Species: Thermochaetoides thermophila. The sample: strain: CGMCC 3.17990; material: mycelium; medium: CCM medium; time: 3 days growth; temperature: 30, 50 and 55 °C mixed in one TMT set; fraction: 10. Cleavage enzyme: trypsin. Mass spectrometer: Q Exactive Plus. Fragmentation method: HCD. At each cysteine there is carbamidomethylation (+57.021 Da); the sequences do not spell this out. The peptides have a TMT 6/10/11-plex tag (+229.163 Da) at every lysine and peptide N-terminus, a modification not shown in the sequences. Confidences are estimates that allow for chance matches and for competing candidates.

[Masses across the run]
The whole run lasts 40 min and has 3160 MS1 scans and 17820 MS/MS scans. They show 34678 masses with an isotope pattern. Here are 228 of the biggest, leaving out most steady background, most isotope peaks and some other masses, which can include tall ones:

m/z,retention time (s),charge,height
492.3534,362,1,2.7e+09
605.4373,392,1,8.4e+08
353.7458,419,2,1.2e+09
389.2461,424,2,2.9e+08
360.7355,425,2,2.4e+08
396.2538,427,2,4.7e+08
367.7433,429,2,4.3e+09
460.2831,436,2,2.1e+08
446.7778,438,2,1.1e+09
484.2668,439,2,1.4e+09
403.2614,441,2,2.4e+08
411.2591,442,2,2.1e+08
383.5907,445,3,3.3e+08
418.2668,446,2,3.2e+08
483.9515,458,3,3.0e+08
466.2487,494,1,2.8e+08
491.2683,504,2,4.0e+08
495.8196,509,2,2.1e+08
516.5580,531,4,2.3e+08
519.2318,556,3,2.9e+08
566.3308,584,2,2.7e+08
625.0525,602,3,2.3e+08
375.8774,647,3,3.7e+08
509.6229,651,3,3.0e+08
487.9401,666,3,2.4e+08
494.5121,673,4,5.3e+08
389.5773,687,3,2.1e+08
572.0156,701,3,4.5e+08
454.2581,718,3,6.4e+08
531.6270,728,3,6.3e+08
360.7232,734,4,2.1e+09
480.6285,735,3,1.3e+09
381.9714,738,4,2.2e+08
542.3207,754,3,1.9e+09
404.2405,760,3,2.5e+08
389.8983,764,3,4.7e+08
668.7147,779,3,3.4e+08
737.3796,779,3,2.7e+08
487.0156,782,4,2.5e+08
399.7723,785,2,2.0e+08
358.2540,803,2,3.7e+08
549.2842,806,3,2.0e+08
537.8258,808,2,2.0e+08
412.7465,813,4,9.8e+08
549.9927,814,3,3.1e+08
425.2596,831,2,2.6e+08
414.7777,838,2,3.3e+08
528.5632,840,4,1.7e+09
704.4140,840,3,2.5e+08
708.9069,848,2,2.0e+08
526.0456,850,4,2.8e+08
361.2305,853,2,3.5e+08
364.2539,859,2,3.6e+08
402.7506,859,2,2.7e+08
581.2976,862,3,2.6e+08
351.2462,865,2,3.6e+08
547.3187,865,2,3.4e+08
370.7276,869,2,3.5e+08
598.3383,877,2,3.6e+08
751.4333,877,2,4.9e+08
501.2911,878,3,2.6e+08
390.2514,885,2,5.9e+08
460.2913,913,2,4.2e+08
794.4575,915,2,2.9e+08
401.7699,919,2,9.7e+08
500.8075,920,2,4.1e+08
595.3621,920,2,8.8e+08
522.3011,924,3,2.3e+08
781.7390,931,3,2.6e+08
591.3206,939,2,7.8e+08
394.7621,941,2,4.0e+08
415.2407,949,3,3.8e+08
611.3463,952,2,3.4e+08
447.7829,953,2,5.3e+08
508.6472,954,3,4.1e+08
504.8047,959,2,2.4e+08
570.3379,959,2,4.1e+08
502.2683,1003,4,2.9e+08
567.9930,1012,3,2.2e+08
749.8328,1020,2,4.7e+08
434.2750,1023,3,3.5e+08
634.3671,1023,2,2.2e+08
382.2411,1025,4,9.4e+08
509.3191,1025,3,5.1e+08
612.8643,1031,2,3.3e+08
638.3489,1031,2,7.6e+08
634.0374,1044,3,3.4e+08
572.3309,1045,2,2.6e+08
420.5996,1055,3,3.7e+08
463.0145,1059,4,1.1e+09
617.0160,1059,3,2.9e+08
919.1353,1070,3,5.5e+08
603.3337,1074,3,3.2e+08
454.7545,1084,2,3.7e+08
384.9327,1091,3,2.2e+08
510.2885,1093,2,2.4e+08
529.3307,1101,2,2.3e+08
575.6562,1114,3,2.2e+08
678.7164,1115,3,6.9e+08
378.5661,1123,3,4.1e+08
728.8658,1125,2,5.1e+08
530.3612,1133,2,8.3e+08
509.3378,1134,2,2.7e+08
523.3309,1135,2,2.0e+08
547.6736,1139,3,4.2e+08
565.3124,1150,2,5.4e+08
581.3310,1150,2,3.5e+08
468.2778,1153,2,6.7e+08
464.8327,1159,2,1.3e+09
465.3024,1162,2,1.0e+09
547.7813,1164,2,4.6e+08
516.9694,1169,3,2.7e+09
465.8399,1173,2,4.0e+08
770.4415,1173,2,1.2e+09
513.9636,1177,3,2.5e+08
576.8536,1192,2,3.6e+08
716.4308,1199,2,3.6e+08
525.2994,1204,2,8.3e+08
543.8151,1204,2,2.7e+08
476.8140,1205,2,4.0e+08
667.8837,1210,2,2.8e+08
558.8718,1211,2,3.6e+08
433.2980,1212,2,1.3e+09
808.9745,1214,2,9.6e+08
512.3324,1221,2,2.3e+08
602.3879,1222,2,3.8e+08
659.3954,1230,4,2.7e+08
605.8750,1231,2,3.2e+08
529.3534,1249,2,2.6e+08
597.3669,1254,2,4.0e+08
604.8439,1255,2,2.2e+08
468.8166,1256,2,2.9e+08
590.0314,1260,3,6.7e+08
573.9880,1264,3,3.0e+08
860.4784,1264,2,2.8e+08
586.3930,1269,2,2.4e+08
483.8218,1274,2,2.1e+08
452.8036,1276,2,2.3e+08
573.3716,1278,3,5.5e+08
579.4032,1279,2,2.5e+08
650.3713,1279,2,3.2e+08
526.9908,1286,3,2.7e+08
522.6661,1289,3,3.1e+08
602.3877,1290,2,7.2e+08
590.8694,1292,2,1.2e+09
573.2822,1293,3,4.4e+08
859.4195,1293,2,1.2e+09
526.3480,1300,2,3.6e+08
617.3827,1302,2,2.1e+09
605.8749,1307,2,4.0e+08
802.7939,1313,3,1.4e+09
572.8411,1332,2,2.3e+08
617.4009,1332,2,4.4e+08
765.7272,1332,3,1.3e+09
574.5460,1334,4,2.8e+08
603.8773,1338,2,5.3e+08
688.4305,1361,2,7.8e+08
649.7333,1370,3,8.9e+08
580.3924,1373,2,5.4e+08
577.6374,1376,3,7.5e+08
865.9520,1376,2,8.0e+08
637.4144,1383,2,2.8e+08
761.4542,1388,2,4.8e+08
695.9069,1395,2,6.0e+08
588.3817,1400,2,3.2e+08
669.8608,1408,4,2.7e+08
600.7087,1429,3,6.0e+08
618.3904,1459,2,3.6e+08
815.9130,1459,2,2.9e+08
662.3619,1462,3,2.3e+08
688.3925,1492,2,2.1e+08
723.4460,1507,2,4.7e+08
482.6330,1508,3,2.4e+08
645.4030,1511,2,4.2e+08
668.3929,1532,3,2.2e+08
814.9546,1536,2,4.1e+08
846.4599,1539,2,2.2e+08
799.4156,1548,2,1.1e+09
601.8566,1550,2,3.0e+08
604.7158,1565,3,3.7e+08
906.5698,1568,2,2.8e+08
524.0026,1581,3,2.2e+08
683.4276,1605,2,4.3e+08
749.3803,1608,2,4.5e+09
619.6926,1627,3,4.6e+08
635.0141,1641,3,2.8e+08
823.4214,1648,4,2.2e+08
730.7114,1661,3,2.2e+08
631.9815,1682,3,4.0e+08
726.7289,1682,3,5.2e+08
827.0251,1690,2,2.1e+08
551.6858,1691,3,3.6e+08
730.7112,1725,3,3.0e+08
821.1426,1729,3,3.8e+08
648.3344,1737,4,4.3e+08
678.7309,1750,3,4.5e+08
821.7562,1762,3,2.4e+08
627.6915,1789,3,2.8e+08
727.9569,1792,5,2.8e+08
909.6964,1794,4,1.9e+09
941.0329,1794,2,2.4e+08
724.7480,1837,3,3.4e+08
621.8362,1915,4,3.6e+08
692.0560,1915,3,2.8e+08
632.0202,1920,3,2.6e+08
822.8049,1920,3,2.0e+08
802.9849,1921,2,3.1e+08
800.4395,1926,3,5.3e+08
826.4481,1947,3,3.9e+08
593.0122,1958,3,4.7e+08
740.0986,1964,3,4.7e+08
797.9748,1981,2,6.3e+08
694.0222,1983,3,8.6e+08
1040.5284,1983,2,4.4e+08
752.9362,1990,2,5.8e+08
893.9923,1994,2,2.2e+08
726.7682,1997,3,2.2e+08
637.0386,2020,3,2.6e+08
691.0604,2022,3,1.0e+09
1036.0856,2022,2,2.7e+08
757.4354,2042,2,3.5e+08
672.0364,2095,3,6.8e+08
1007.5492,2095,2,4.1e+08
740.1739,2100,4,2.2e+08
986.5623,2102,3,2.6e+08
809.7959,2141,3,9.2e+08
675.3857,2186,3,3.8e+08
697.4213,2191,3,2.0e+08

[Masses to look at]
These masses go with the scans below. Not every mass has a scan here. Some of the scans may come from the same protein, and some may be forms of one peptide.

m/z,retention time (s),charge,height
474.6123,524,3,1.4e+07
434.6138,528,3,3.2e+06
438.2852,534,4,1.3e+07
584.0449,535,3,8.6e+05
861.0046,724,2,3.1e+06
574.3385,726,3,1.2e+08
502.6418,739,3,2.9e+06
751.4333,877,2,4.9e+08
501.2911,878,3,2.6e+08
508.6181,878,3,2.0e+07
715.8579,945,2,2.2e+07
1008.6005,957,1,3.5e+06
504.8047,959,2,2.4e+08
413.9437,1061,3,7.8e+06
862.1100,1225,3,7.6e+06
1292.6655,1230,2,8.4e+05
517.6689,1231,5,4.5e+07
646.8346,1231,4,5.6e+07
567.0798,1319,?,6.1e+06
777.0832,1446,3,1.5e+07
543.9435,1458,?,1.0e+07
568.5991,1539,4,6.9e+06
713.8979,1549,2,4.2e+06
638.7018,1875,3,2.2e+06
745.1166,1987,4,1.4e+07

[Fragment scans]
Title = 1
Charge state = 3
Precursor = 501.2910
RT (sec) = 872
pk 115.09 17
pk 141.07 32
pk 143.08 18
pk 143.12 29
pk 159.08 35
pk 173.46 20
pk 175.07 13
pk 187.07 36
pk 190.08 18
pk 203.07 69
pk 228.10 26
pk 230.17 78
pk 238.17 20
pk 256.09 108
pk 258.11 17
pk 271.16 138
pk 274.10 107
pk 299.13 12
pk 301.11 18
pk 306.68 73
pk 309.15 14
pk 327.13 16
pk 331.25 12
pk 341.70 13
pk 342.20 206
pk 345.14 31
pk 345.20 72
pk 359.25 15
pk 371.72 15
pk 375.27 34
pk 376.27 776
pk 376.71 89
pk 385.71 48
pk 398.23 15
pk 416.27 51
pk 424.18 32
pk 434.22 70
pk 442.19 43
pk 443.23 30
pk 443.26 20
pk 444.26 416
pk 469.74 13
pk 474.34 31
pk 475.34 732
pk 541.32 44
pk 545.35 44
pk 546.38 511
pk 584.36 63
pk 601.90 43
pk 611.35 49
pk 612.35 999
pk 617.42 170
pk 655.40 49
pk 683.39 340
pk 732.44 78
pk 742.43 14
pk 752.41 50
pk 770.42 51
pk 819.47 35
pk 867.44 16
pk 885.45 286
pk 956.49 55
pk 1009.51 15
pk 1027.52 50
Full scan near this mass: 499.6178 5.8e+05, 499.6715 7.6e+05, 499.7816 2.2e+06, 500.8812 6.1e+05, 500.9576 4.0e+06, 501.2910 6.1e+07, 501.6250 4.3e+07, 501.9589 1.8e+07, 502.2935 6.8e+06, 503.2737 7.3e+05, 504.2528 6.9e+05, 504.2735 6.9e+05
Ions assigned: 376.27 = y1 +K, 475.34 = y2 +V, 238.17 = y2++, 546.38 = y3 +A, 617.42 = y4 +A, 732.44 = y5 +D, 819.47 = y6 +S, 345.20 = b1 +D, 444.26 = b2 +V, 541.32 = b3 +P, 612.35 = b4 +A, 683.39 = b5 +A, 770.42 = b6 +S, 885.45 = b7 +D, 956.49 = b8 +A, 1027.52 = b9 +A, 359.25 = y1-NH3, 752.41 = b6-H2O, 867.44 = b7-H2O, 1009.51 = b9-H2O, 416.27 = a2, 584.36 = a4, 655.40 = a5, 742.43 = a6, 115.09 = int. AA-CO, 141.07 = int. AS-H2O, 143.08 = int. AA, 159.08 = int. AS, 175.07 = int. SD-CO, 187.07 = int. DA, 203.07 = int. SD, 256.09 = int. ASD-H2O, 258.11 = int. DAA, 274.10 = int. ASD, 345.14 = int. AASD, 442.19 = int. PAASD, 230.17 = tag ion
Best candidate: DVPAASDAAVK
Estimated confidence: very strong
Protein: Cytochrome b-c1 complex subunit 2, mitochondrial (CTHT_0007240, G0RYM7, Chaetomium thermophilum)

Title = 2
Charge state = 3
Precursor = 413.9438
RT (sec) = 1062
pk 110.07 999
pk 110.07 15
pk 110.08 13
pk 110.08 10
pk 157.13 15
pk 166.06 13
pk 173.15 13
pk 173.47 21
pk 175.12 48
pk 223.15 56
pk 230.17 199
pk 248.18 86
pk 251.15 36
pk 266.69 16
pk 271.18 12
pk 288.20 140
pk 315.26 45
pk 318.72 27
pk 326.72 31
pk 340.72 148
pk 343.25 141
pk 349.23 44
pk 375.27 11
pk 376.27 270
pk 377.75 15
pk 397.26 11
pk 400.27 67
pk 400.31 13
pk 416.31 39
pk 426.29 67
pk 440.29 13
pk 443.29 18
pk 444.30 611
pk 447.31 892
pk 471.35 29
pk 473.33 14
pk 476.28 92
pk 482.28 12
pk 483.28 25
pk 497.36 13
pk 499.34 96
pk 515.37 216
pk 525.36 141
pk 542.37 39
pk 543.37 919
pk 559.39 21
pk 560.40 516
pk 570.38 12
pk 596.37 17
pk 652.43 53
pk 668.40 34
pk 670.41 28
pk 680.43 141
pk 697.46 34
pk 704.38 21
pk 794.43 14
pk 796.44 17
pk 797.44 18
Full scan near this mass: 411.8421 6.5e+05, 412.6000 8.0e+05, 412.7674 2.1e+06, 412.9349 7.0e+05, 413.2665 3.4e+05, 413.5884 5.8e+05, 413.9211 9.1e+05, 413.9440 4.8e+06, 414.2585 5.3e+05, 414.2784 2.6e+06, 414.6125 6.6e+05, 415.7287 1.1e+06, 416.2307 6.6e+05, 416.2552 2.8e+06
Ions assigned: 376.27 = y1 +K, 447.31 = y2 +A, 560.40 = y3 +L, 697.46 = y4 +H, 349.23 = y4++, 343.25 = b1 +L, 444.30 = b2 +T, 543.37 = b3 +V, 680.43 = b4 +H, 340.72 = b4++, 397.26 = b5++ +L, 440.29 = y6-H2O++, 426.29 = b2-H2O, 525.36 = b3-H2O, 315.26 = a1, 416.31 = a2, 515.37 = a3, 652.43 = a4, 223.15 = int. HL-CO, 251.15 = int. HL, 110.07 = immonium H, 230.17 = tag ion
Best candidate: LTVHLAK
Estimated confidence: very strong
Protein: C2H2-type domain-containing protein (CTHT_0053900, G0SBK5, Chaetomium thermophilum)

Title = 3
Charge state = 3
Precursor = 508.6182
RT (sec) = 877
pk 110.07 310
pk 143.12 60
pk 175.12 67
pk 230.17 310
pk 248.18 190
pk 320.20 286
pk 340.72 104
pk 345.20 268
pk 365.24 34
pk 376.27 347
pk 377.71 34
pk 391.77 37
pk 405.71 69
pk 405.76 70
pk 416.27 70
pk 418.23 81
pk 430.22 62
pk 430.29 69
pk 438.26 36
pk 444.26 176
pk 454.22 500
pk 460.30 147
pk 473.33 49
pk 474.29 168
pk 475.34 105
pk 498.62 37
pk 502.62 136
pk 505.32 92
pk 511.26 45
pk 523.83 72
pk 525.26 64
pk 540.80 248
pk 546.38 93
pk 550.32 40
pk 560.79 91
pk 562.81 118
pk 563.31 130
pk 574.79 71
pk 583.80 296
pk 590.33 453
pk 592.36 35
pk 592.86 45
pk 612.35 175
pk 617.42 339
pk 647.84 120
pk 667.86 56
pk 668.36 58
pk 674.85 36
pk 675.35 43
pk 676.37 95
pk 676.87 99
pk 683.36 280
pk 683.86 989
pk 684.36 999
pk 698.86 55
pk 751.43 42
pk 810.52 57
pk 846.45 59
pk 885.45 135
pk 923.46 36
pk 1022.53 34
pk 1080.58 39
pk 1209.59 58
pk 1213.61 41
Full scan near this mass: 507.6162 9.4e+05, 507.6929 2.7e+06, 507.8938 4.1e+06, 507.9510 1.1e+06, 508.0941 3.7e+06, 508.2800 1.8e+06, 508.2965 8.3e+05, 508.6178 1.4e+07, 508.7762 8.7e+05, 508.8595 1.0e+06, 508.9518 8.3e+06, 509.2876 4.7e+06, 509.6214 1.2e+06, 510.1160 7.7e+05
Compared with scan 1, the neutral mass is about 21.98 Da heavier. Recurring here: that scan's b1, b2, b4, y1, y2, y3 and y4.
Ions assigned: 376.27 = y1 +K, 475.34 = y2 +V, 546.38 = y3 +A, 617.42 = y4 +A, 377.71 = y5++ +D[+21.9819], 1080.58 = y9, 540.80 = y9++, 590.33 = y10++ +V, 345.20 = b1 +D, 444.26 = b2 +V, 612.35 = b4 +PA, 416.27 = a2, 502.62 = precursor-H2O+++, 230.17 = tag ion
Best candidate: DVPAASDAAVK, carrying a sodium ion in place of a proton (+21.982 Da) at an undetermined site
Estimated confidence: strong
Protein: Cytochrome b-c1 complex subunit 2, mitochondrial (CTHT_0007240, G0RYM7, Chaetomium thermophilum)

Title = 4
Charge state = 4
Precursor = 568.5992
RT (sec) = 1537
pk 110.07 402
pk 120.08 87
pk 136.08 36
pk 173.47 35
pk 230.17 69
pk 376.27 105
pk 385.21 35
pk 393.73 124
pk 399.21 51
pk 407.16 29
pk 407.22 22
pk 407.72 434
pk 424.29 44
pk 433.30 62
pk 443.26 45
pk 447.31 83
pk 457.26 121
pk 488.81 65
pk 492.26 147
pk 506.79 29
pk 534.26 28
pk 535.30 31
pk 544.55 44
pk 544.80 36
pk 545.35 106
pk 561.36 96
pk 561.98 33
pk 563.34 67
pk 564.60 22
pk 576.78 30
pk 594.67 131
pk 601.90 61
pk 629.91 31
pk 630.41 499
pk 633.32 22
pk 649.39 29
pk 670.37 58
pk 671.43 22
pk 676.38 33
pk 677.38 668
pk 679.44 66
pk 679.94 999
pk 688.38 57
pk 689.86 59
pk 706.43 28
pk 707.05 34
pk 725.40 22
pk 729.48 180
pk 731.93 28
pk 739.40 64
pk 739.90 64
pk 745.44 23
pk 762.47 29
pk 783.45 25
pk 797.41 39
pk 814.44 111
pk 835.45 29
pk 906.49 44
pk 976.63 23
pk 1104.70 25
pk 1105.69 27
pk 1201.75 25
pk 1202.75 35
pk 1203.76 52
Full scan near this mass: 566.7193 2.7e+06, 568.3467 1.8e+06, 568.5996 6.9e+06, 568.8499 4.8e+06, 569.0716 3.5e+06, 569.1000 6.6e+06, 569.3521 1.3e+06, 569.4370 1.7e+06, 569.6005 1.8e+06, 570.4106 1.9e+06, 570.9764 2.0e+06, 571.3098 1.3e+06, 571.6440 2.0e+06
Ions assigned: 376.27 = y1 +K, 424.29 = y3++ +NK, 488.81 = y4++ +E, 545.35 = y5++ +I, 601.90 = y6++ +L, 630.41 = y7++ +G, 679.94 = y8++ +V, 729.48 = y9++ +V, 563.34 = b3 +YGL, 677.38 = b4 +N, 814.44 = b5 +H, 407.72 = b5++, 457.26 = b6++ +V, 506.79 = b7++ +V, 535.30 = b8++ +G, 671.43 = y8-NH3++, 797.41 = b5-NH3, 399.21 = b5-NH3++, 649.39 = a4, 110.07 = immonium H, 136.08 = immonium Y, 230.17 = tag ion
Best candidate: YGLNHVVGLIENKK
Estimated confidence: very strong
Protein: 60S ribosomal protein L8 (CTHT_0042550, G0SAJ9, Chaetomium thermophilum)

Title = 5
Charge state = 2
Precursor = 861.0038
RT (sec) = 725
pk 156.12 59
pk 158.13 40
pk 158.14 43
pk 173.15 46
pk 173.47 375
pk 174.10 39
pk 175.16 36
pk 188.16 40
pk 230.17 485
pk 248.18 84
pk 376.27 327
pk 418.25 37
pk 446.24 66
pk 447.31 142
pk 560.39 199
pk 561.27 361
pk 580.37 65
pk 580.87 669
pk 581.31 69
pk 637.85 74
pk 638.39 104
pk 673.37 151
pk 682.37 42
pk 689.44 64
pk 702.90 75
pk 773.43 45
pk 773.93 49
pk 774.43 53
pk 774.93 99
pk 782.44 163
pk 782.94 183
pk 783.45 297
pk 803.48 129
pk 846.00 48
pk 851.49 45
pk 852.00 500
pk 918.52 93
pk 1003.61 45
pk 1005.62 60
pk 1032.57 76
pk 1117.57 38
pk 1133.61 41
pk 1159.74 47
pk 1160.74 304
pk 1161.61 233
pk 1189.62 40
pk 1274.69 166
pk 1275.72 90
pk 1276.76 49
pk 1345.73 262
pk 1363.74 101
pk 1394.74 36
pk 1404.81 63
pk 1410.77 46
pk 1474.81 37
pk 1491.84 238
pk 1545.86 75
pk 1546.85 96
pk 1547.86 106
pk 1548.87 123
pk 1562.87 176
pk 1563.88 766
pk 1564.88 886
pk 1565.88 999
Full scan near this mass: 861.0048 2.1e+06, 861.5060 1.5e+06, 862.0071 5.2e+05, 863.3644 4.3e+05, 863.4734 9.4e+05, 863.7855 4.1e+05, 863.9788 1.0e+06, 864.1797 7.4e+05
Ions assigned: 376.27 = y1 +K, 447.31 = y2 +A, 560.39 = y3 +L, 689.44 = y4 +E, 803.48 = y5 +N, 1160.74 = y6 +K, 580.87 = y6++, 638.39 = y7++ +D, 1404.81 = y8 +E, 702.90 = y8++, 446.24 = b2 +SE, 561.27 = b3 +D, 918.52 = b4 +K, 1032.57 = b5 +N, 1161.61 = b6 +E, 581.31 = b6++, 1274.69 = b7 +L, 637.85 = b7++, 1345.73 = b8 +A, 673.37 = b8++, 418.25 = a2, 1133.61 = a6, 852.00 = precursor-H2O++, 230.17 = tag ion
Best candidate: SEDKNELAK
Estimated confidence: very strong
Protein: 60S ribosomal protein L8 (CTHT_0042550, G0SAJ9, Chaetomium thermophilum)

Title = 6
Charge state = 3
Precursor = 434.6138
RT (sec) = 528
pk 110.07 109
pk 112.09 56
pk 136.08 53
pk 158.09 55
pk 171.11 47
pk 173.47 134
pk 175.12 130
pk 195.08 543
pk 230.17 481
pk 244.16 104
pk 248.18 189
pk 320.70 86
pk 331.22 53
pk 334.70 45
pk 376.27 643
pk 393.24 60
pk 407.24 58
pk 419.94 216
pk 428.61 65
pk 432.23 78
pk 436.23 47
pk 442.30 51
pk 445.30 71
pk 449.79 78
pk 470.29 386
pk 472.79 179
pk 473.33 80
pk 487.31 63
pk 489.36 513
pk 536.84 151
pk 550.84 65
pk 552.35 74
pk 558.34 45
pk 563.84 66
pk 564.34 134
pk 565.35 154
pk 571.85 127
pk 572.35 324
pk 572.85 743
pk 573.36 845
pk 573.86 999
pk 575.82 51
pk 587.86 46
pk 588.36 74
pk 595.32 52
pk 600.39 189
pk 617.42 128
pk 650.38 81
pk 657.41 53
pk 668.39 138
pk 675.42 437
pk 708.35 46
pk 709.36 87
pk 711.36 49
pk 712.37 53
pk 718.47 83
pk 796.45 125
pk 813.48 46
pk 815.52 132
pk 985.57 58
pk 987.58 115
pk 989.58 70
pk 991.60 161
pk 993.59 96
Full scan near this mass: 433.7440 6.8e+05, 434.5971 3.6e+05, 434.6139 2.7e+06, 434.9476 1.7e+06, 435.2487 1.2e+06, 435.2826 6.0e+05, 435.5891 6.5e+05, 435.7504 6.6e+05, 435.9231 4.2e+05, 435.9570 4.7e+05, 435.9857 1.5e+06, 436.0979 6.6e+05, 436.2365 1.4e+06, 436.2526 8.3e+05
Ions assigned: 376.27 = y1 +K, 489.36 = y2 +I, 617.42 = y3 +Q, 718.47 = y4 +T, 815.52 = y5 +P, 331.22 = b1 +T, 244.16 = b2++ +R, 813.48 = b5 +PTQ, 407.24 = b5++, 600.39 = y3-NH3, 470.29 = b2-NH3, 668.39 = b4-NH3, 334.70 = b4-NH3++, 796.45 = b5-NH3, 428.61 = precursor-H2O+++, 112.09 = immonium R-NH3, 230.17 = tag ion
Best candidate: TRPTQIK
Estimated confidence: very strong
Protein: Putative mitochondrial 40s ribosomal protein (CTHT_0014780, G0S1T8, Chaetomium thermophilum)

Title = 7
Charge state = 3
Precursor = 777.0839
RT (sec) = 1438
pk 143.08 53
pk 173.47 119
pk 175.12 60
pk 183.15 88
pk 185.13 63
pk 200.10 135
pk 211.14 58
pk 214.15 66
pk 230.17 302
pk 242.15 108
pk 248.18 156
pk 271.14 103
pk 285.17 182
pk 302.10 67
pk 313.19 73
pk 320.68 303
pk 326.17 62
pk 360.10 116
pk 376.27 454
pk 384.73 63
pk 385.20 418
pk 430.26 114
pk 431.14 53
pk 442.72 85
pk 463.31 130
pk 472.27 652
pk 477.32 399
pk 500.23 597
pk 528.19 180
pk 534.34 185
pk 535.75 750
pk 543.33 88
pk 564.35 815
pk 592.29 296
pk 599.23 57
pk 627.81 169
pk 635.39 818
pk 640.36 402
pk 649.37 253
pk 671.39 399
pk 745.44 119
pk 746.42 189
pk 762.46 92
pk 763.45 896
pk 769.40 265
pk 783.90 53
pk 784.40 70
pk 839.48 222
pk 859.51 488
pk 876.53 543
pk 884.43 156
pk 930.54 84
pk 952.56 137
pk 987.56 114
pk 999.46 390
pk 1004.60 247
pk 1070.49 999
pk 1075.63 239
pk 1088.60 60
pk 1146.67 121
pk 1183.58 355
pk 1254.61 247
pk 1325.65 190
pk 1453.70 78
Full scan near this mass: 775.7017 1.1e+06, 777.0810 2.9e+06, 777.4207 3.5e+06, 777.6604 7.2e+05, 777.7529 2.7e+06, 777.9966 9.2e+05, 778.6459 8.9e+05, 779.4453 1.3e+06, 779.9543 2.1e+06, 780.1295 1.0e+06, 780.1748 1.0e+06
Ions assigned: 376.27 = y1 +K, 477.32 = y2 +T, 564.35 = y3 +S, 635.39 = y4 +A, 763.45 = y5 +Q, 876.53 = y6 +L, 1004.60 = y7 +Q, 1075.63 = y8 +A, 1146.67 = y9 +A, 472.27 = b3 +GAN, 640.36 = b5 +PA, 769.40 = b6 +E, 884.43 = b7 +D, 999.46 = b8 +D, 1070.49 = b9 +A, 1183.58 = b10 +L, 1254.61 = b11 +A, 1325.65 = b12 +A, 1453.70 = b13 +Q, 745.44 = y5-H2O, 746.42 = y5-NH3, 859.51 = y6-NH3, 430.26 = y6-NH3++, 987.56 = y7-NH3, 143.08 = int. AA, 185.13 = int. AL, 200.10 = int. AQ, 214.15 = int. QL-CO, 242.15 = int. QL, 271.14 = int. AAQ, 302.10 = int. DDA, 313.19 = int. AQL, 360.10 = int. EDD, 431.14 = int. AEDD, 528.19 = int. PAEDD, 599.23 = int. PAEDDA, 230.17 = tag ion
Best candidate: GANPAEDDALAAQLQASTK
Estimated confidence: very strong
Protein: Anthranilate synthase component I-like protein (CTHT_0045450, G0S9D5, Chaetomium thermophilum)

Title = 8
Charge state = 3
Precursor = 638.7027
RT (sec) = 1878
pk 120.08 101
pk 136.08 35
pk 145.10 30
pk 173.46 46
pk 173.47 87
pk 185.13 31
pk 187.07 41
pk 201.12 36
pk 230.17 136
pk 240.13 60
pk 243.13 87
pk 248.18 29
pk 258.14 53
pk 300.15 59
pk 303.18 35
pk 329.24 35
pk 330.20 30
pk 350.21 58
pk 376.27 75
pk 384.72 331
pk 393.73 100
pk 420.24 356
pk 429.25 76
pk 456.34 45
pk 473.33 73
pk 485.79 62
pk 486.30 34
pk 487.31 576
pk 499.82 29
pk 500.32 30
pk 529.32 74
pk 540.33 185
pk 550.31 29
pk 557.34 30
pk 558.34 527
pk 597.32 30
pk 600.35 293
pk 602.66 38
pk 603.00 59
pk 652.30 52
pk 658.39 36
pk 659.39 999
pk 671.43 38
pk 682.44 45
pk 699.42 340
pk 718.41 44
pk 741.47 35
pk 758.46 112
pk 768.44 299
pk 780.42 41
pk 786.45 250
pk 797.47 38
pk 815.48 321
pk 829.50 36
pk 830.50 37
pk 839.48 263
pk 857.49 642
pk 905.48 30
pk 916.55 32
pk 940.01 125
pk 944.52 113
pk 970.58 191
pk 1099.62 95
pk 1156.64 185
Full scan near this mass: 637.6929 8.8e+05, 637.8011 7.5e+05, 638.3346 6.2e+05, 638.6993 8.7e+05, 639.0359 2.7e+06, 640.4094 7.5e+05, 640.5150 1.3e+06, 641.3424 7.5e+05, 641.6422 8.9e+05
Ions assigned: 376.27 = y1 +K, 487.31 = y2 +E[-18.0106], 558.34 = y3 +A, 659.39 = y4 +T, 330.20 = y4++, 758.46 = y5 +V, 815.48 = y6 +G, 944.52 = y7 +E, 329.24 = b1 +V, 529.32 = b3 +AE, 600.35 = b4 +A, 699.42 = b5 +V, 786.45 = b6 +S, 857.49 = b7 +A, 970.58 = b8 +L, 1099.62 = b9 +E, 1156.64 = b10 +G, 540.33 = y3-H2O, 797.47 = y6-H2O, 768.44 = b6-H2O, 839.48 = b7-H2O, 671.43 = a5, 829.50 = a7, 185.13 = int. AL, 187.07 = int. EG, 201.12 = int. VT, 240.13 = int. AVS-H2O, 243.13 = int. LE, 258.14 = int. AVS, 300.15 = int. EAV, 230.17 = tag ion, 830.50 = a7 isotope
Best candidate: VAEAVSALEGVTAE[-18.0106]K
Estimated confidence: strong
Protein: Cytochrome b-c1 complex subunit 2, mitochondrial (CTHT_0007240, G0RYM7, Chaetomium thermophilum)

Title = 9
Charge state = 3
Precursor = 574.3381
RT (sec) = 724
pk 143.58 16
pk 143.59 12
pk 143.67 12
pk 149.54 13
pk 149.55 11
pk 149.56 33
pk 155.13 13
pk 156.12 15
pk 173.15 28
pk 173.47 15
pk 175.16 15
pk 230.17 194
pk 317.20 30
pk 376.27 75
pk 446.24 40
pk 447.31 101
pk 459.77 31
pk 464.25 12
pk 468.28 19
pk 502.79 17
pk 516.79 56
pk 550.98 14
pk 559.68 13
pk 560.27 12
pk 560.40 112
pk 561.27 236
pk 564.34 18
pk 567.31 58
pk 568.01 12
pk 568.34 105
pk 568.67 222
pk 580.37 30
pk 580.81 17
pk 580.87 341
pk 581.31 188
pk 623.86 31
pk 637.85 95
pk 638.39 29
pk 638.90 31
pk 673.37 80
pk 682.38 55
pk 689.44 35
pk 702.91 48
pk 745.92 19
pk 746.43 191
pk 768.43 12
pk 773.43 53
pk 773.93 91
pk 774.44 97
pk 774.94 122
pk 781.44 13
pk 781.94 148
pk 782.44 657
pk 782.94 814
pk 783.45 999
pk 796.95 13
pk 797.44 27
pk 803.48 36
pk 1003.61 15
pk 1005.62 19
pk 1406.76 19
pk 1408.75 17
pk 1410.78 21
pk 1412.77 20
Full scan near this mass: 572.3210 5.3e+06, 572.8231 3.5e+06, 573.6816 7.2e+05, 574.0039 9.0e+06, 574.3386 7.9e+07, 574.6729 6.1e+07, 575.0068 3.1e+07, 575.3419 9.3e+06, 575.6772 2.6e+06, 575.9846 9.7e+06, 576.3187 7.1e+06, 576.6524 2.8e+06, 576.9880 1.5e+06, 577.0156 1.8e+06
Same neutral mass as scan 5, in a different charge state and at about the same time. The peaks in common include scan 5's y1, y2, y3, y4, y5, y6++, y7++ and y8++.
Ions assigned: 376.27 = y1 +K, 447.31 = y2 +A, 560.40 = y3 +L, 689.44 = y4 +E, 803.48 = y5 +N, 580.87 = y6++ +K, 638.39 = y7++ +D, 702.91 = y8++ +E, 317.20 = b1 +S, 446.24 = b2 +E, 561.27 = b3 +D, 459.77 = b4++ +K, 516.79 = b5++ +N, 581.31 = b6++ +E, 637.85 = b7++ +L, 673.37 = b8++ +A, 568.34 = precursor-H2O+++, 568.67 = precursor-NH3+++, 230.17 = tag ion, 638.90 = y7++ isotope
Best candidate: SEDKNELAK
Estimated confidence: very strong
Protein: 60S ribosomal protein L8 (CTHT_0042550, G0SAJ9, Chaetomium thermophilum)

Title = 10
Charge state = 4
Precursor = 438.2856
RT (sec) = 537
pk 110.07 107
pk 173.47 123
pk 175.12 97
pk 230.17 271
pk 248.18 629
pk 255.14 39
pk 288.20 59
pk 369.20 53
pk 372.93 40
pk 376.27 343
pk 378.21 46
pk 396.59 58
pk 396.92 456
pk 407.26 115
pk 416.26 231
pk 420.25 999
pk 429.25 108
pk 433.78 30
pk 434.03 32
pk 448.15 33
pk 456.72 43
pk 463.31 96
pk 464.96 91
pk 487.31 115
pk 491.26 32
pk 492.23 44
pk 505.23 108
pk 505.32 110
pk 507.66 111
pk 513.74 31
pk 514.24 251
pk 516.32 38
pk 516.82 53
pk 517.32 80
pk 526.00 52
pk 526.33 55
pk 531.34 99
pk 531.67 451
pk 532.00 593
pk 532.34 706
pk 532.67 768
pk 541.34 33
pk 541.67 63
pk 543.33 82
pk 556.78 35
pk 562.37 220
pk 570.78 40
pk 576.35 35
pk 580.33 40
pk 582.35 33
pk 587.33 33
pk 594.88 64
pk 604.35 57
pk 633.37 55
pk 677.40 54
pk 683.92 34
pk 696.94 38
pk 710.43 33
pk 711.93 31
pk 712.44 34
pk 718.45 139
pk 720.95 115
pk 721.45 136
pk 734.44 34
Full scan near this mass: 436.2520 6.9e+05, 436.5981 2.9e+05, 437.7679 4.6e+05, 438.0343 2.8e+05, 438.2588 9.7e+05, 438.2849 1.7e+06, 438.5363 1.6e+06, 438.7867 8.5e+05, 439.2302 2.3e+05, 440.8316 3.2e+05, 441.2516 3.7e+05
Ions assigned: 376.27 = y1 +K, 463.31 = y2 +S, 562.37 = y3 +V, 677.40 = y4 +D, 582.35 = y6++ +KE, 594.88 = b4++, 396.92 = b4+++, 433.78 = precursor-H2O++++, 434.03 = precursor-NH3++++, 230.17 = tag ion
Best candidate: KKEDVSK
Estimated confidence: strong
Protein: 60S ribosomal protein L8 (CTHT_0042550, G0SAJ9, Chaetomium thermophilum)

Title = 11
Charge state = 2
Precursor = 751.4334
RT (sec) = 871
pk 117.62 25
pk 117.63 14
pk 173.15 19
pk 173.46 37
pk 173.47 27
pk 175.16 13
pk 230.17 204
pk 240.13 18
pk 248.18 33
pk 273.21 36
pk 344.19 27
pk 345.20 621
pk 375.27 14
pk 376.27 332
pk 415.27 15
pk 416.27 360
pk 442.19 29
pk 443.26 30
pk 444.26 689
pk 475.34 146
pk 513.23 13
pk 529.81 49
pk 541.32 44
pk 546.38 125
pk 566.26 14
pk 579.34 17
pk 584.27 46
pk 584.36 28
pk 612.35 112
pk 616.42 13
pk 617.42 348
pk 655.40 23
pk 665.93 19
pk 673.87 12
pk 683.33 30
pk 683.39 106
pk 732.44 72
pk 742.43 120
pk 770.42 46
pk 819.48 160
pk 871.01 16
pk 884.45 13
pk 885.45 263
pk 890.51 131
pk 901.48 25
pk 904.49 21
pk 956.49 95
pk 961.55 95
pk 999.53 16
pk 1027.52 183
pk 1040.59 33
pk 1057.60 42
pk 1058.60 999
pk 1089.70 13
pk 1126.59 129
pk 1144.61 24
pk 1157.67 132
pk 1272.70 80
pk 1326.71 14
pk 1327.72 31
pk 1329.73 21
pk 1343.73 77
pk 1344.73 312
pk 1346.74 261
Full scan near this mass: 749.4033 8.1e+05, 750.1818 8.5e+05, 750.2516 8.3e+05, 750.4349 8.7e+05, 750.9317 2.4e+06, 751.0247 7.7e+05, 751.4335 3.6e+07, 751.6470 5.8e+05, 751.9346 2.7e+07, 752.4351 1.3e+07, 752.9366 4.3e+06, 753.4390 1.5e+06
Same neutral mass as scan 1, in a different charge state and at about the same time. The peaks in common include scan 1's b8, b9, y1, y2, y3, y4, y5 and y6.
Ions assigned: 376.27 = y1 +K, 475.34 = y2 +V, 546.38 = y3 +A, 617.42 = y4 +A, 732.44 = y5 +D, 819.48 = y6 +S, 890.51 = y7 +A, 961.55 = y8 +A, 1058.60 = y9 +P, 529.81 = y9++, 1157.67 = y10 +V, 579.34 = y10++, 345.20 = b1 +D, 444.26 = b2 +V, 541.32 = b3 +P, 612.35 = b4 +A, 683.39 = b5 +A, 770.42 = b6 +S, 885.45 = b7 +D, 956.49 = b8 +A, 1027.52 = b9 +A, 1126.59 = b10 +V, 1040.59 = y9-H2O, 416.27 = a2, 584.36 = a4, 655.40 = a5, 999.53 = a9, 742.43 = precursor-H2O++, 240.13 = int. PAA, 442.19 = int. PAASD, 513.23 = int. PAASDA, 230.17 = tag ion
Best candidate: DVPAASDAAVK
Estimated confidence: very strong
Protein: Cytochrome b-c1 complex subunit 2, mitochondrial (CTHT_0007240, G0RYM7, Chaetomium thermophilum)

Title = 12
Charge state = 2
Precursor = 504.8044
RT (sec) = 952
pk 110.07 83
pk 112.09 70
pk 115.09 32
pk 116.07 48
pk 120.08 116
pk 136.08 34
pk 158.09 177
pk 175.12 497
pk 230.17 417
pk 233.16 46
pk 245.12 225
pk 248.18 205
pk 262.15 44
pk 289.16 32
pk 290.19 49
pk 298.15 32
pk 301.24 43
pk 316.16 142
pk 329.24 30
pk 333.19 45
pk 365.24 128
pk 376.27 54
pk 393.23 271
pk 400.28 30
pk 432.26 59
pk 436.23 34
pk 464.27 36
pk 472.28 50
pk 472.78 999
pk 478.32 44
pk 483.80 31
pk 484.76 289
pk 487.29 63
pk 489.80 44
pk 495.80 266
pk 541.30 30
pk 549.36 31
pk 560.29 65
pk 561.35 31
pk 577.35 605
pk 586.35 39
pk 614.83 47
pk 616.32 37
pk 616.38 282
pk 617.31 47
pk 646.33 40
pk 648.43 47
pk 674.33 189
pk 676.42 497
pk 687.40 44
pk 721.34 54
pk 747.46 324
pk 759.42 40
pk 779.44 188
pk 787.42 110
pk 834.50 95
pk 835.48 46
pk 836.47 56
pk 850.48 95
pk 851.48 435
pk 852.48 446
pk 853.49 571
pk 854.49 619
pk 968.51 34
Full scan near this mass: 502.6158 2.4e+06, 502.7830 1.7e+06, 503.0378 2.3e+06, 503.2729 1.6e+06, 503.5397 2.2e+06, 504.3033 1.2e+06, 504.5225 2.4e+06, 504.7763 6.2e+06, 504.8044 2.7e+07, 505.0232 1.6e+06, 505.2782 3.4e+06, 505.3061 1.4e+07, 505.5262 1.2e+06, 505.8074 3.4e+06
Ions assigned: 175.12 = y1 +R, 262.15 = y2 +S, 333.19 = y3 +A, 432.26 = y4 +V, 616.38 = y6 +LA, 393.23 = b1 +Y, 577.35 = b3 +LA, 676.42 = b4 +V, 747.46 = b5 +A, 834.50 = b6 +S, 158.09 = y1-NH3, 245.12 = y2-NH3, 316.16 = y3-NH3, 365.24 = a1, 478.32 = a2, 549.36 = a3, 648.43 = a4, 495.80 = precursor-H2O++, 112.09 = immonium R-NH3, 136.08 = immonium Y, 230.17 = tag ion
Best candidate: YLAVASR
Estimated confidence: strong
Protein: Cytochrome b-c1 complex subunit 2, mitochondrial (CTHT_0007240, G0RYM7, Chaetomium thermophilum)

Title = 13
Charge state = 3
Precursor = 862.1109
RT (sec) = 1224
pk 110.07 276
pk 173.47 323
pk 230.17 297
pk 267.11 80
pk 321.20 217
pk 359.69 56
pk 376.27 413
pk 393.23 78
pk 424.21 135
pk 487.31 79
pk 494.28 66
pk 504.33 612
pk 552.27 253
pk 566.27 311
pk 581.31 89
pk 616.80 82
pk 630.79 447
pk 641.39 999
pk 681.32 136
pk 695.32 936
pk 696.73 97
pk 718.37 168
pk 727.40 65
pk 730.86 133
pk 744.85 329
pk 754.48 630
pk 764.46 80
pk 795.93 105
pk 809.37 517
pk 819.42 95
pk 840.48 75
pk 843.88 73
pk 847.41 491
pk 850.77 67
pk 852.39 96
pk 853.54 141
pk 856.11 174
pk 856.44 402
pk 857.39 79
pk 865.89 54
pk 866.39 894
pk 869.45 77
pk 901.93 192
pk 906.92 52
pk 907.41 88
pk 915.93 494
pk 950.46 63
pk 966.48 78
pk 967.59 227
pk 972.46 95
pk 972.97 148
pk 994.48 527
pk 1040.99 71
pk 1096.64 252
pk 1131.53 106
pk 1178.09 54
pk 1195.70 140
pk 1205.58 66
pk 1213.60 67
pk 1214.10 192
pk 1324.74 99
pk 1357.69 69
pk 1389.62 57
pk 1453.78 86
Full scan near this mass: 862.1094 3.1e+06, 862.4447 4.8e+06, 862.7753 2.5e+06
Ions assigned: 376.27 = y1 +K, 504.33 = y2 +Q, 641.39 = y3 +H, 321.20 = y3++, 754.48 = y4 +I, 853.54 = y5 +V, 967.59 = y6 +N, 1096.64 = y7 +E, 1195.70 = y8 +V, 1324.74 = y9 +E, 1453.78 = y10 +E, 727.40 = y10++, 795.93 = y11++ +H, 869.45 = y12++ +F, 393.23 = b1 +Y, 494.28 = b2 +T, 581.31 = b3 +S, 718.37 = b4 +H, 359.69 = b4++, 847.41 = b5 +E, 424.21 = b5++, 994.48 = b6 +F, 1131.53 = b7 +H, 566.27 = b7++, 630.79 = b8++ +E, 1389.62 = b9 +E, 695.32 = b9++, 744.85 = b10++ +V, 809.37 = b11++ +E, 866.39 = b12++ +N, 915.93 = b13++ +V, 972.46 = b14++ +I, 1040.99 = b15++ +H, 487.31 = y2-NH3, 857.39 = b12-H2O++, 906.92 = b13-H2O++, 907.41 = b13-NH3++, 819.42 = a5, 966.48 = a6, 856.11 = precursor-H2O+++, 856.44 = precursor-NH3+++, 267.11 = int. HE, 110.07 = immonium H, 230.17 = tag ion, 972.97 = b14++ isotope
Best candidate: YTSHEFHEEVENVIHQK
Estimated confidence: very strong
Protein: Cytochrome b-c1 complex subunit 2, mitochondrial (CTHT_0007240, G0RYM7, Chaetomium thermophilum)

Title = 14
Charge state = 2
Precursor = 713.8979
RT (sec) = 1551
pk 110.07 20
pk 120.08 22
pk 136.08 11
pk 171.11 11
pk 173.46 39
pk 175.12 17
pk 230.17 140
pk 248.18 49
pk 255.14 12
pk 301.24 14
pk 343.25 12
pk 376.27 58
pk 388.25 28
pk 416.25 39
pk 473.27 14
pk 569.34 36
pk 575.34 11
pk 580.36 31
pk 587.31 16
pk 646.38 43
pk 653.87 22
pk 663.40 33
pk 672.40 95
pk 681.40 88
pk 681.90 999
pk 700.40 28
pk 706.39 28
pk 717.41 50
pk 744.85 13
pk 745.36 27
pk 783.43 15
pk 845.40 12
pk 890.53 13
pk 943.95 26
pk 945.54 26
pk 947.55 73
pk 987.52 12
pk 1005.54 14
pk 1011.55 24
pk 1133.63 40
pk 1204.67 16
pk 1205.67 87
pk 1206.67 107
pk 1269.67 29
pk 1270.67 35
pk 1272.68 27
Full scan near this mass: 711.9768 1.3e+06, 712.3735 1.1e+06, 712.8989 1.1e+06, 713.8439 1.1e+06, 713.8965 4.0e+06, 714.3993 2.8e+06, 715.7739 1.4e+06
Ions assigned: 376.27 = y1 +K, 580.36 = y3 +GF, 1011.55 = y8, 416.25 = b1 +W, 473.27 = b2 +G, 587.31 = b4 +GG, 700.40 = b5 +I, 663.40 = y4-CH4SO, 890.53 = y7-CH4SO, 947.55 = y8-CH4SO, 783.43 = b6-CH4SO, 987.52 = b8-CH4SO, 388.25 = a1, 672.40 = a5, 681.90 = precursor-CH4SO++, 120.08 = immonium F, 230.17 = tag ion
Best candidate: WGGGIM[+15.9949]GFK
Estimated confidence: strong
Protein: 60S ribosomal protein L8 (CTHT_0042550, G0SAJ9, Chaetomium thermophilum)

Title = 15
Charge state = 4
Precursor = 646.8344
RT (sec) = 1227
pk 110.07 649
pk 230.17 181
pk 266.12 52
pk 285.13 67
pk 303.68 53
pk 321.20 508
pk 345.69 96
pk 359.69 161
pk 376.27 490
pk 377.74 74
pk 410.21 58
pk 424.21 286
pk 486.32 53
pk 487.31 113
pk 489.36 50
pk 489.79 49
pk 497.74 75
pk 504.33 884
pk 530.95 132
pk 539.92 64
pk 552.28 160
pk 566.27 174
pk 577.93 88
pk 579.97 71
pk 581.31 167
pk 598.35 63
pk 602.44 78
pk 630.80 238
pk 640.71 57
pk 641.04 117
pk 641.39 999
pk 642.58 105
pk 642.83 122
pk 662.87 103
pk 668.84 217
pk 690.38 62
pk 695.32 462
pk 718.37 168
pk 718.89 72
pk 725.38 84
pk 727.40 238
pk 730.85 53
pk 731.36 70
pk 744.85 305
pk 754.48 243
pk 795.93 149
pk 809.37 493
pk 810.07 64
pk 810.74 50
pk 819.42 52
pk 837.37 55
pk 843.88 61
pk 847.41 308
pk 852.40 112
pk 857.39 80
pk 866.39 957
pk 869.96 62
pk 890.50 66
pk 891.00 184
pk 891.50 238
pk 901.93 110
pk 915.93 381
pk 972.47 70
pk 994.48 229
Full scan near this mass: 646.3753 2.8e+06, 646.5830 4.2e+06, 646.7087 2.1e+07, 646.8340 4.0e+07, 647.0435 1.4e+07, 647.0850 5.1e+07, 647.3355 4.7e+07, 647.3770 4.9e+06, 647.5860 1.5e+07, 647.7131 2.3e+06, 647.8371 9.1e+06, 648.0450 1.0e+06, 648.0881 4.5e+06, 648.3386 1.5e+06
Same neutral mass as scan 13, at another charge and at about the same time. The peaks in common include scan 13's b14++, y1, y2, y3, y3++, y4, y10++ and y11++.
Ions assigned: 376.27 = y1 +K, 504.33 = y2 +Q, 641.39 = y3 +H, 321.20 = y3++, 754.48 = y4 +I, 377.74 = y4++, 598.35 = y8++, 662.87 = y9++ +E, 727.40 = y10++ +E, 795.93 = y11++ +H, 530.95 = y11+++, 579.97 = y12+++ +F, 581.31 = b3 +YTS, 718.37 = b4 +H, 359.69 = b4++, 847.41 = b5 +E, 424.21 = b5++, 994.48 = b6 +F, 497.74 = b6++, 566.27 = b7++ +H, 630.80 = b8++ +E, 695.32 = b9++ +E, 744.85 = b10++ +V, 809.37 = b11++ +E, 539.92 = b11+++, 866.39 = b12++ +N, 577.93 = b12+++, 915.93 = b13++ +V, 972.47 = b14++ +I, 486.32 = y2-H2O, 487.31 = y2-NH3, 857.39 = b12-H2O++, 690.38 = a4, 819.42 = a5, 642.58 = precursor-NH3++++, 266.12 = int. HQ, 285.13 = int. FH, 110.07 = immonium H, 230.17 = tag ion, 642.83 = precursor-NH3++++ isotope
Best candidate: YTSHEFHEEVENVIHQK
Estimated confidence: very strong
Protein: Cytochrome b-c1 complex subunit 2, mitochondrial (CTHT_0007240, G0RYM7, Chaetomium thermophilum)

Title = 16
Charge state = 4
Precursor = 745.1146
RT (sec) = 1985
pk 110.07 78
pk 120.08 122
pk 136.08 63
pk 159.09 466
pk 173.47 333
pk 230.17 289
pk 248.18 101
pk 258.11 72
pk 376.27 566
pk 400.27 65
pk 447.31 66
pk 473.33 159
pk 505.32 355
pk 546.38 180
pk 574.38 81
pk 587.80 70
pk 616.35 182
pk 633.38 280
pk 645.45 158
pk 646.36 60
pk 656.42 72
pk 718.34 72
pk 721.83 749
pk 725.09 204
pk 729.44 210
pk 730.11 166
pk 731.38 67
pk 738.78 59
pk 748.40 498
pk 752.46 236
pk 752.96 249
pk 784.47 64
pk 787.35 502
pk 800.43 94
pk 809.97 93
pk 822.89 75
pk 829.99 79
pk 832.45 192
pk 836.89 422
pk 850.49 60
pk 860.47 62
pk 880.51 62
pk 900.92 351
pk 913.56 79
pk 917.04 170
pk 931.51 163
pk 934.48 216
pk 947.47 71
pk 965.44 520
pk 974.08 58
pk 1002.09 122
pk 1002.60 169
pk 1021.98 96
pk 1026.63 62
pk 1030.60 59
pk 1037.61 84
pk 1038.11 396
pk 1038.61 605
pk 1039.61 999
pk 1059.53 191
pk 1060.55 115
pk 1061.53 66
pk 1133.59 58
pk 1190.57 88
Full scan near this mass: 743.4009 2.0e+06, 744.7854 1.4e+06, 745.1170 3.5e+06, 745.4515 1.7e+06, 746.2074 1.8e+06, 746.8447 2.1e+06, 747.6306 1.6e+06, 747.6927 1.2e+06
Ions assigned: 376.27 = y1 +K, 505.32 = y2 +E, 633.38 = y3 +Q, 748.40 = y4 +D, 934.48 = y5 +W, 656.42 = b4, 784.47 = b5 +Q, 1059.53 = b7 +CD, 1190.57 = b8 +M, 721.83 = b10++ +HD, 787.35 = b11++ +M, 836.89 = b12++ +V, 900.92 = b13++ +Q, 965.44 = b14++ +E, 1021.98 = b15++ +L, 616.35 = y3-NH3, 731.38 = y4-NH3, 258.11 = int. EQ, 110.07 = immonium H, 159.09 = immonium W, 230.17 = tag ion
Best candidate: IALEQCDMHDMVQELWDQEK with an M+1 precursor
Estimated confidence: very strong
Protein: Exocyst complex component Sec8 (CTHT_0061930, G0SE01, Chaetomium thermophilum)

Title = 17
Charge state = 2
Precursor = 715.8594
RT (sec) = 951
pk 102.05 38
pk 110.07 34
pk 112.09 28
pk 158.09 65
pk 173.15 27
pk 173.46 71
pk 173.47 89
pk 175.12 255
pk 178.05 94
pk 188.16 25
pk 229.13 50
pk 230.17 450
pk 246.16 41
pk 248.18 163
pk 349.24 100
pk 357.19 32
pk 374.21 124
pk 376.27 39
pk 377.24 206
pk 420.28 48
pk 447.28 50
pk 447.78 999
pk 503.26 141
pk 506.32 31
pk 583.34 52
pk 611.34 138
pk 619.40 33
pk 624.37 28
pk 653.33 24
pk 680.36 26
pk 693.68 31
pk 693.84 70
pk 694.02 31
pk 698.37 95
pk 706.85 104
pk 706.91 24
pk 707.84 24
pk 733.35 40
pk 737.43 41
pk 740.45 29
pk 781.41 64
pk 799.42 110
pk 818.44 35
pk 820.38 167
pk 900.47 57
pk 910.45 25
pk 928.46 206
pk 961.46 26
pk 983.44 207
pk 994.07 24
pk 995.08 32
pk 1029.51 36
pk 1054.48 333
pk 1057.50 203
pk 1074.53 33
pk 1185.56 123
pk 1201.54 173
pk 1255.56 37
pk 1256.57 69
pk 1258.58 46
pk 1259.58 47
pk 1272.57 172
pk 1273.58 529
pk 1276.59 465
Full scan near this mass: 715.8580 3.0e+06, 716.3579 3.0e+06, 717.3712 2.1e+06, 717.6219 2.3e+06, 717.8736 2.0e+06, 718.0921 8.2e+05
Ions assigned: 175.12 = y1 +R, 246.16 = y2 +A, 374.21 = y3 +Q, 503.26 = y4 +E, 733.35 = y6 +TE, 820.38 = y7 +S, 983.44 = y8 +Y, 1054.48 = y9 +A, 377.24 = b1 +F, 611.34 = b3 +AY, 698.37 = b4 +S, 799.42 = b5 +T, 928.46 = b6 +E, 1057.50 = b7 +E, 1185.56 = b8 +Q, 158.09 = y1-NH3, 229.13 = y2-NH3, 357.19 = y3-NH3, 680.36 = b4-H2O, 781.41 = b5-H2O, 910.45 = b6-H2O, 349.24 = a1, 420.28 = a2, 583.34 = a3, 900.47 = a6, 1029.51 = a7, 706.85 = precursor-H2O++, 102.05 = immonium E, 112.09 = immonium R-NH3, 230.17 = tag ion
Best candidate: FAYSTEEQAR
Estimated confidence: very strong
Protein: Anthranilate synthase component I-like protein (CTHT_0045450, G0S9D5, Chaetomium thermophilum)

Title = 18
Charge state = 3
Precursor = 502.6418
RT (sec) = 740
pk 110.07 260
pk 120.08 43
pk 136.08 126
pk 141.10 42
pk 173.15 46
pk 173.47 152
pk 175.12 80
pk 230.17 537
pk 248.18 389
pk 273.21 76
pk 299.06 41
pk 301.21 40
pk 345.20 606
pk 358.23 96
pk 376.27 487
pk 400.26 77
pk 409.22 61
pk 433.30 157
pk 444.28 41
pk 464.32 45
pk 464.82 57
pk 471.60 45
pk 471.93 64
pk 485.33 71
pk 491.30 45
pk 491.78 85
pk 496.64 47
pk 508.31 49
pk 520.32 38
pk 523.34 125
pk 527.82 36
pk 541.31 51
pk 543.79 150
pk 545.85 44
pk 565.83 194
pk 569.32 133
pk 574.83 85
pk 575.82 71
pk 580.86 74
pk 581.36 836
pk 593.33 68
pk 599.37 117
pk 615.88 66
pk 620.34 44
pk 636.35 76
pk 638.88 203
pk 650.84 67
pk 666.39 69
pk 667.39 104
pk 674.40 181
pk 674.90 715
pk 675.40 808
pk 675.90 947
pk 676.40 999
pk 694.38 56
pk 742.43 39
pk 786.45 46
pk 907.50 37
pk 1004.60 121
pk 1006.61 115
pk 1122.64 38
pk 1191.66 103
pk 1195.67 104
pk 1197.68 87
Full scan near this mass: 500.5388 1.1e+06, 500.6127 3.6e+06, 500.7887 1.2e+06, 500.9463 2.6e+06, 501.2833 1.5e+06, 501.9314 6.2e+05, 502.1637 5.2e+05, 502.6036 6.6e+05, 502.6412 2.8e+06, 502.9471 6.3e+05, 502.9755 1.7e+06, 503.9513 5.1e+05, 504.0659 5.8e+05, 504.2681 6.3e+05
Ions assigned: 376.27 = y1 +K, 491.30 = y2 +D, 620.34 = y3 +E, 545.85 = y5++ +LK, 581.36 = y6++ +A, 345.20 = b1 +N[+0.9840], 508.31 = b5++, 565.83 = b6++ +D, 496.64 = precursor-H2O+++, 230.17 = tag ion
Best candidate: N[+0.9840]ALKEDK
Estimated confidence: very strong
Protein: Cytochrome b-c1 complex subunit 2, mitochondrial (CTHT_0007240, G0RYM7, Chaetomium thermophilum)

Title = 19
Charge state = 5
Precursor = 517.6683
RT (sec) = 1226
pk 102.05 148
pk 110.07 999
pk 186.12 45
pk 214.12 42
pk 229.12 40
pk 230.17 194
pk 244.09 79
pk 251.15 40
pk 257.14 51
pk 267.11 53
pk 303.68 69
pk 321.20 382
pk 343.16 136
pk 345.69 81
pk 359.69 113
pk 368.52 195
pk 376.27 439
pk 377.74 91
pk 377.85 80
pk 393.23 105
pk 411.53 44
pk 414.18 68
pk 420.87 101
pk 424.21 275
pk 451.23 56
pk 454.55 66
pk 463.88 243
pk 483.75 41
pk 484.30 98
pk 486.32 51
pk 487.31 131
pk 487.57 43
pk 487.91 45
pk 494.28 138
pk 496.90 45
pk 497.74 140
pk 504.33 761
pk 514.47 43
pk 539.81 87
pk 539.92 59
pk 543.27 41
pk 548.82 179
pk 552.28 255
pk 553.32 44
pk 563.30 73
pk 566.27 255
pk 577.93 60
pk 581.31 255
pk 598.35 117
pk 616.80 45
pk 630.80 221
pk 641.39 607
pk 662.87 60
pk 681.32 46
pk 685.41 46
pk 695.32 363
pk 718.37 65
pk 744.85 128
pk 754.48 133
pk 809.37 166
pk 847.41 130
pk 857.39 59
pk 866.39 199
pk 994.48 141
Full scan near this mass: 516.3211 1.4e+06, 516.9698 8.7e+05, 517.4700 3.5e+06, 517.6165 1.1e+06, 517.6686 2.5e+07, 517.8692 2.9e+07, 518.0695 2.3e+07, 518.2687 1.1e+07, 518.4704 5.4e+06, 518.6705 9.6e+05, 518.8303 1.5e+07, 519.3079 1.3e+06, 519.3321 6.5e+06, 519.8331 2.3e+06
Same neutral mass as scan 15, at another charge and at about the same time. The peaks in common include scan 15's y1, y2, y3, y3++, y4, y4++, y8++ and y9++.
Ions assigned: 376.27 = y1 +K, 504.33 = y2 +Q, 641.39 = y3 +H, 321.20 = y3++, 754.48 = y4 +I, 377.74 = y4++, 484.30 = y6++ +NV, 548.82 = y7++ +E, 598.35 = y8++ +V, 662.87 = y9++ +E, 393.23 = b1 +Y, 494.28 = b2 +T, 581.31 = b3 +S, 718.37 = b4 +H, 359.69 = b4++, 847.41 = b5 +E, 424.21 = b5++, 994.48 = b6 +F, 497.74 = b6++, 566.27 = b7++ +H, 377.85 = b7+++, 630.80 = b8++ +E, 420.87 = b8+++, 695.32 = b9++ +E, 463.88 = b9+++, 744.85 = b10++ +V, 496.90 = b10+++, 809.37 = b11++ +E, 539.92 = b11+++, 866.39 = b12++ +N, 577.93 = b12+++, 486.32 = y2-H2O, 487.31 = y2-NH3, 539.81 = y7-H2O++, 563.30 = b3-H2O, 857.39 = b12-H2O++, 553.32 = a3, 186.12 = int. NV-CO, 214.12 = int. NV, 229.12 = int. EV, 244.09 = int. EN, 251.15 = int. IH, 267.11 = int. HE, 343.16 = int. VEN, 414.18 = int. HEF, 102.05 = immonium E, 110.07 = immonium H, 230.17 = tag ion
Best candidate: YTSHEFHEEVENVIHQK
Estimated confidence: very strong
Protein: Cytochrome b-c1 complex subunit 2, mitochondrial (CTHT_0007240, G0RYM7, Chaetomium thermophilum)

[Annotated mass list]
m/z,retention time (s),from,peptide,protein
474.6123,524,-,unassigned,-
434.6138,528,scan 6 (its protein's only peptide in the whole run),TRPTQIK,Putative mitochondrial 40s ribosomal protein (G0S1T8) (rests on one peptide)
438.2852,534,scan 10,KKEDVSK,60S ribosomal protein L8 (G0SAJ9)
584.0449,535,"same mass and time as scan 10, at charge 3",KKEDVSK,60S ribosomal protein L8 (G0SAJ9)
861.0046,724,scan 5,SEDKNELAK,60S ribosomal protein L8 (G0SAJ9)
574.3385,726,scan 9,SEDKNELAK,60S ribosomal protein L8 (G0SAJ9)
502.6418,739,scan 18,N[+0.9840]ALKEDK,"Cytochrome b-c1 complex subunit 2, mitochondrial (G0RYM7)"
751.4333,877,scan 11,DVPAASDAAVK,"Cytochrome b-c1 complex subunit 2, mitochondrial (G0RYM7)"
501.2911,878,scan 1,DVPAASDAAVK,"Cytochrome b-c1 complex subunit 2, mitochondrial (G0RYM7)"
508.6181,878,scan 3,DVPAASDAAVK with a sodium ion in place of a proton (+21.982 Da); the site is not settled,"Cytochrome b-c1 complex subunit 2, mitochondrial (G0RYM7)"
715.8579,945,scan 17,FAYSTEEQAR,Anthranilate synthase component I-like protein (G0S9D5)
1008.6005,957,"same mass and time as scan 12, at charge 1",YLAVASR,"Cytochrome b-c1 complex subunit 2, mitochondrial (G0RYM7)"
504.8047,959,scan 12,YLAVASR,"Cytochrome b-c1 complex subunit 2, mitochondrial (G0RYM7)"
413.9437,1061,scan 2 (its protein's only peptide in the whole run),LTVHLAK,C2H2-type domain-containing protein (G0SBK5) (rests on one peptide)
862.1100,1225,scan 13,YTSHEFHEEVENVIHQK,"Cytochrome b-c1 complex subunit 2, mitochondrial (G0RYM7)"
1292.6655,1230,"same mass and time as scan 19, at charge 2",YTSHEFHEEVENVIHQK,"Cytochrome b-c1 complex subunit 2, mitochondrial (G0RYM7)"
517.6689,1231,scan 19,YTSHEFHEEVENVIHQK,"Cytochrome b-c1 complex subunit 2, mitochondrial (G0RYM7)"
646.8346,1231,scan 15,YTSHEFHEEVENVIHQK,"Cytochrome b-c1 complex subunit 2, mitochondrial (G0RYM7)"
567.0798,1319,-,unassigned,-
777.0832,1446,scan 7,GANPAEDDALAAQLQASTK,Anthranilate synthase component I-like protein (G0S9D5)
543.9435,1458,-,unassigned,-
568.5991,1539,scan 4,YGLNHVVGLIENKK,60S ribosomal protein L8 (G0SAJ9)
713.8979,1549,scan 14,WGGGIM[+15.9949]GFK,60S ribosomal protein L8 (G0SAJ9)
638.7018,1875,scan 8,VAEAVSALEGVTAE[-18.0106]K,"Cytochrome b-c1 complex subunit 2, mitochondrial (G0RYM7)"
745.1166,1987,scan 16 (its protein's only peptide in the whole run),IALEQCDMHDMVQELWDQEK with an M+1 precursor,Exocyst complex component Sec8 (G0SE01) (rests on one peptide)

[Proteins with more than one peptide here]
- Scans 1, 3, 8, 11, 12, 13, 15, 18 and 19: 5 peptides of Cytochrome b-c1 complex subunit 2, mitochondrial (CTHT_0007240, G0RYM7, Chaetomium thermophilum). These scans cover residues 145-161, 240-250, 407-421, 491-497 and 501-507 of its 553 residues.
- Scans 4, 5, 9, 10 and 14: 4 peptides of 60S ribosomal protein L8 (CTHT_0042550, G0SAJ9, Chaetomium thermophilum). These scans cover residues 124-130, 137-150, 208-216 and 236-244 of its 262 residues.
- Scans 7 and 17: 2 peptides of Anthranilate synthase component I-like protein (CTHT_0045450, G0S9D5, Chaetomium thermophilum). These scans cover residues 529-538 and 555-573 of its 781 residues.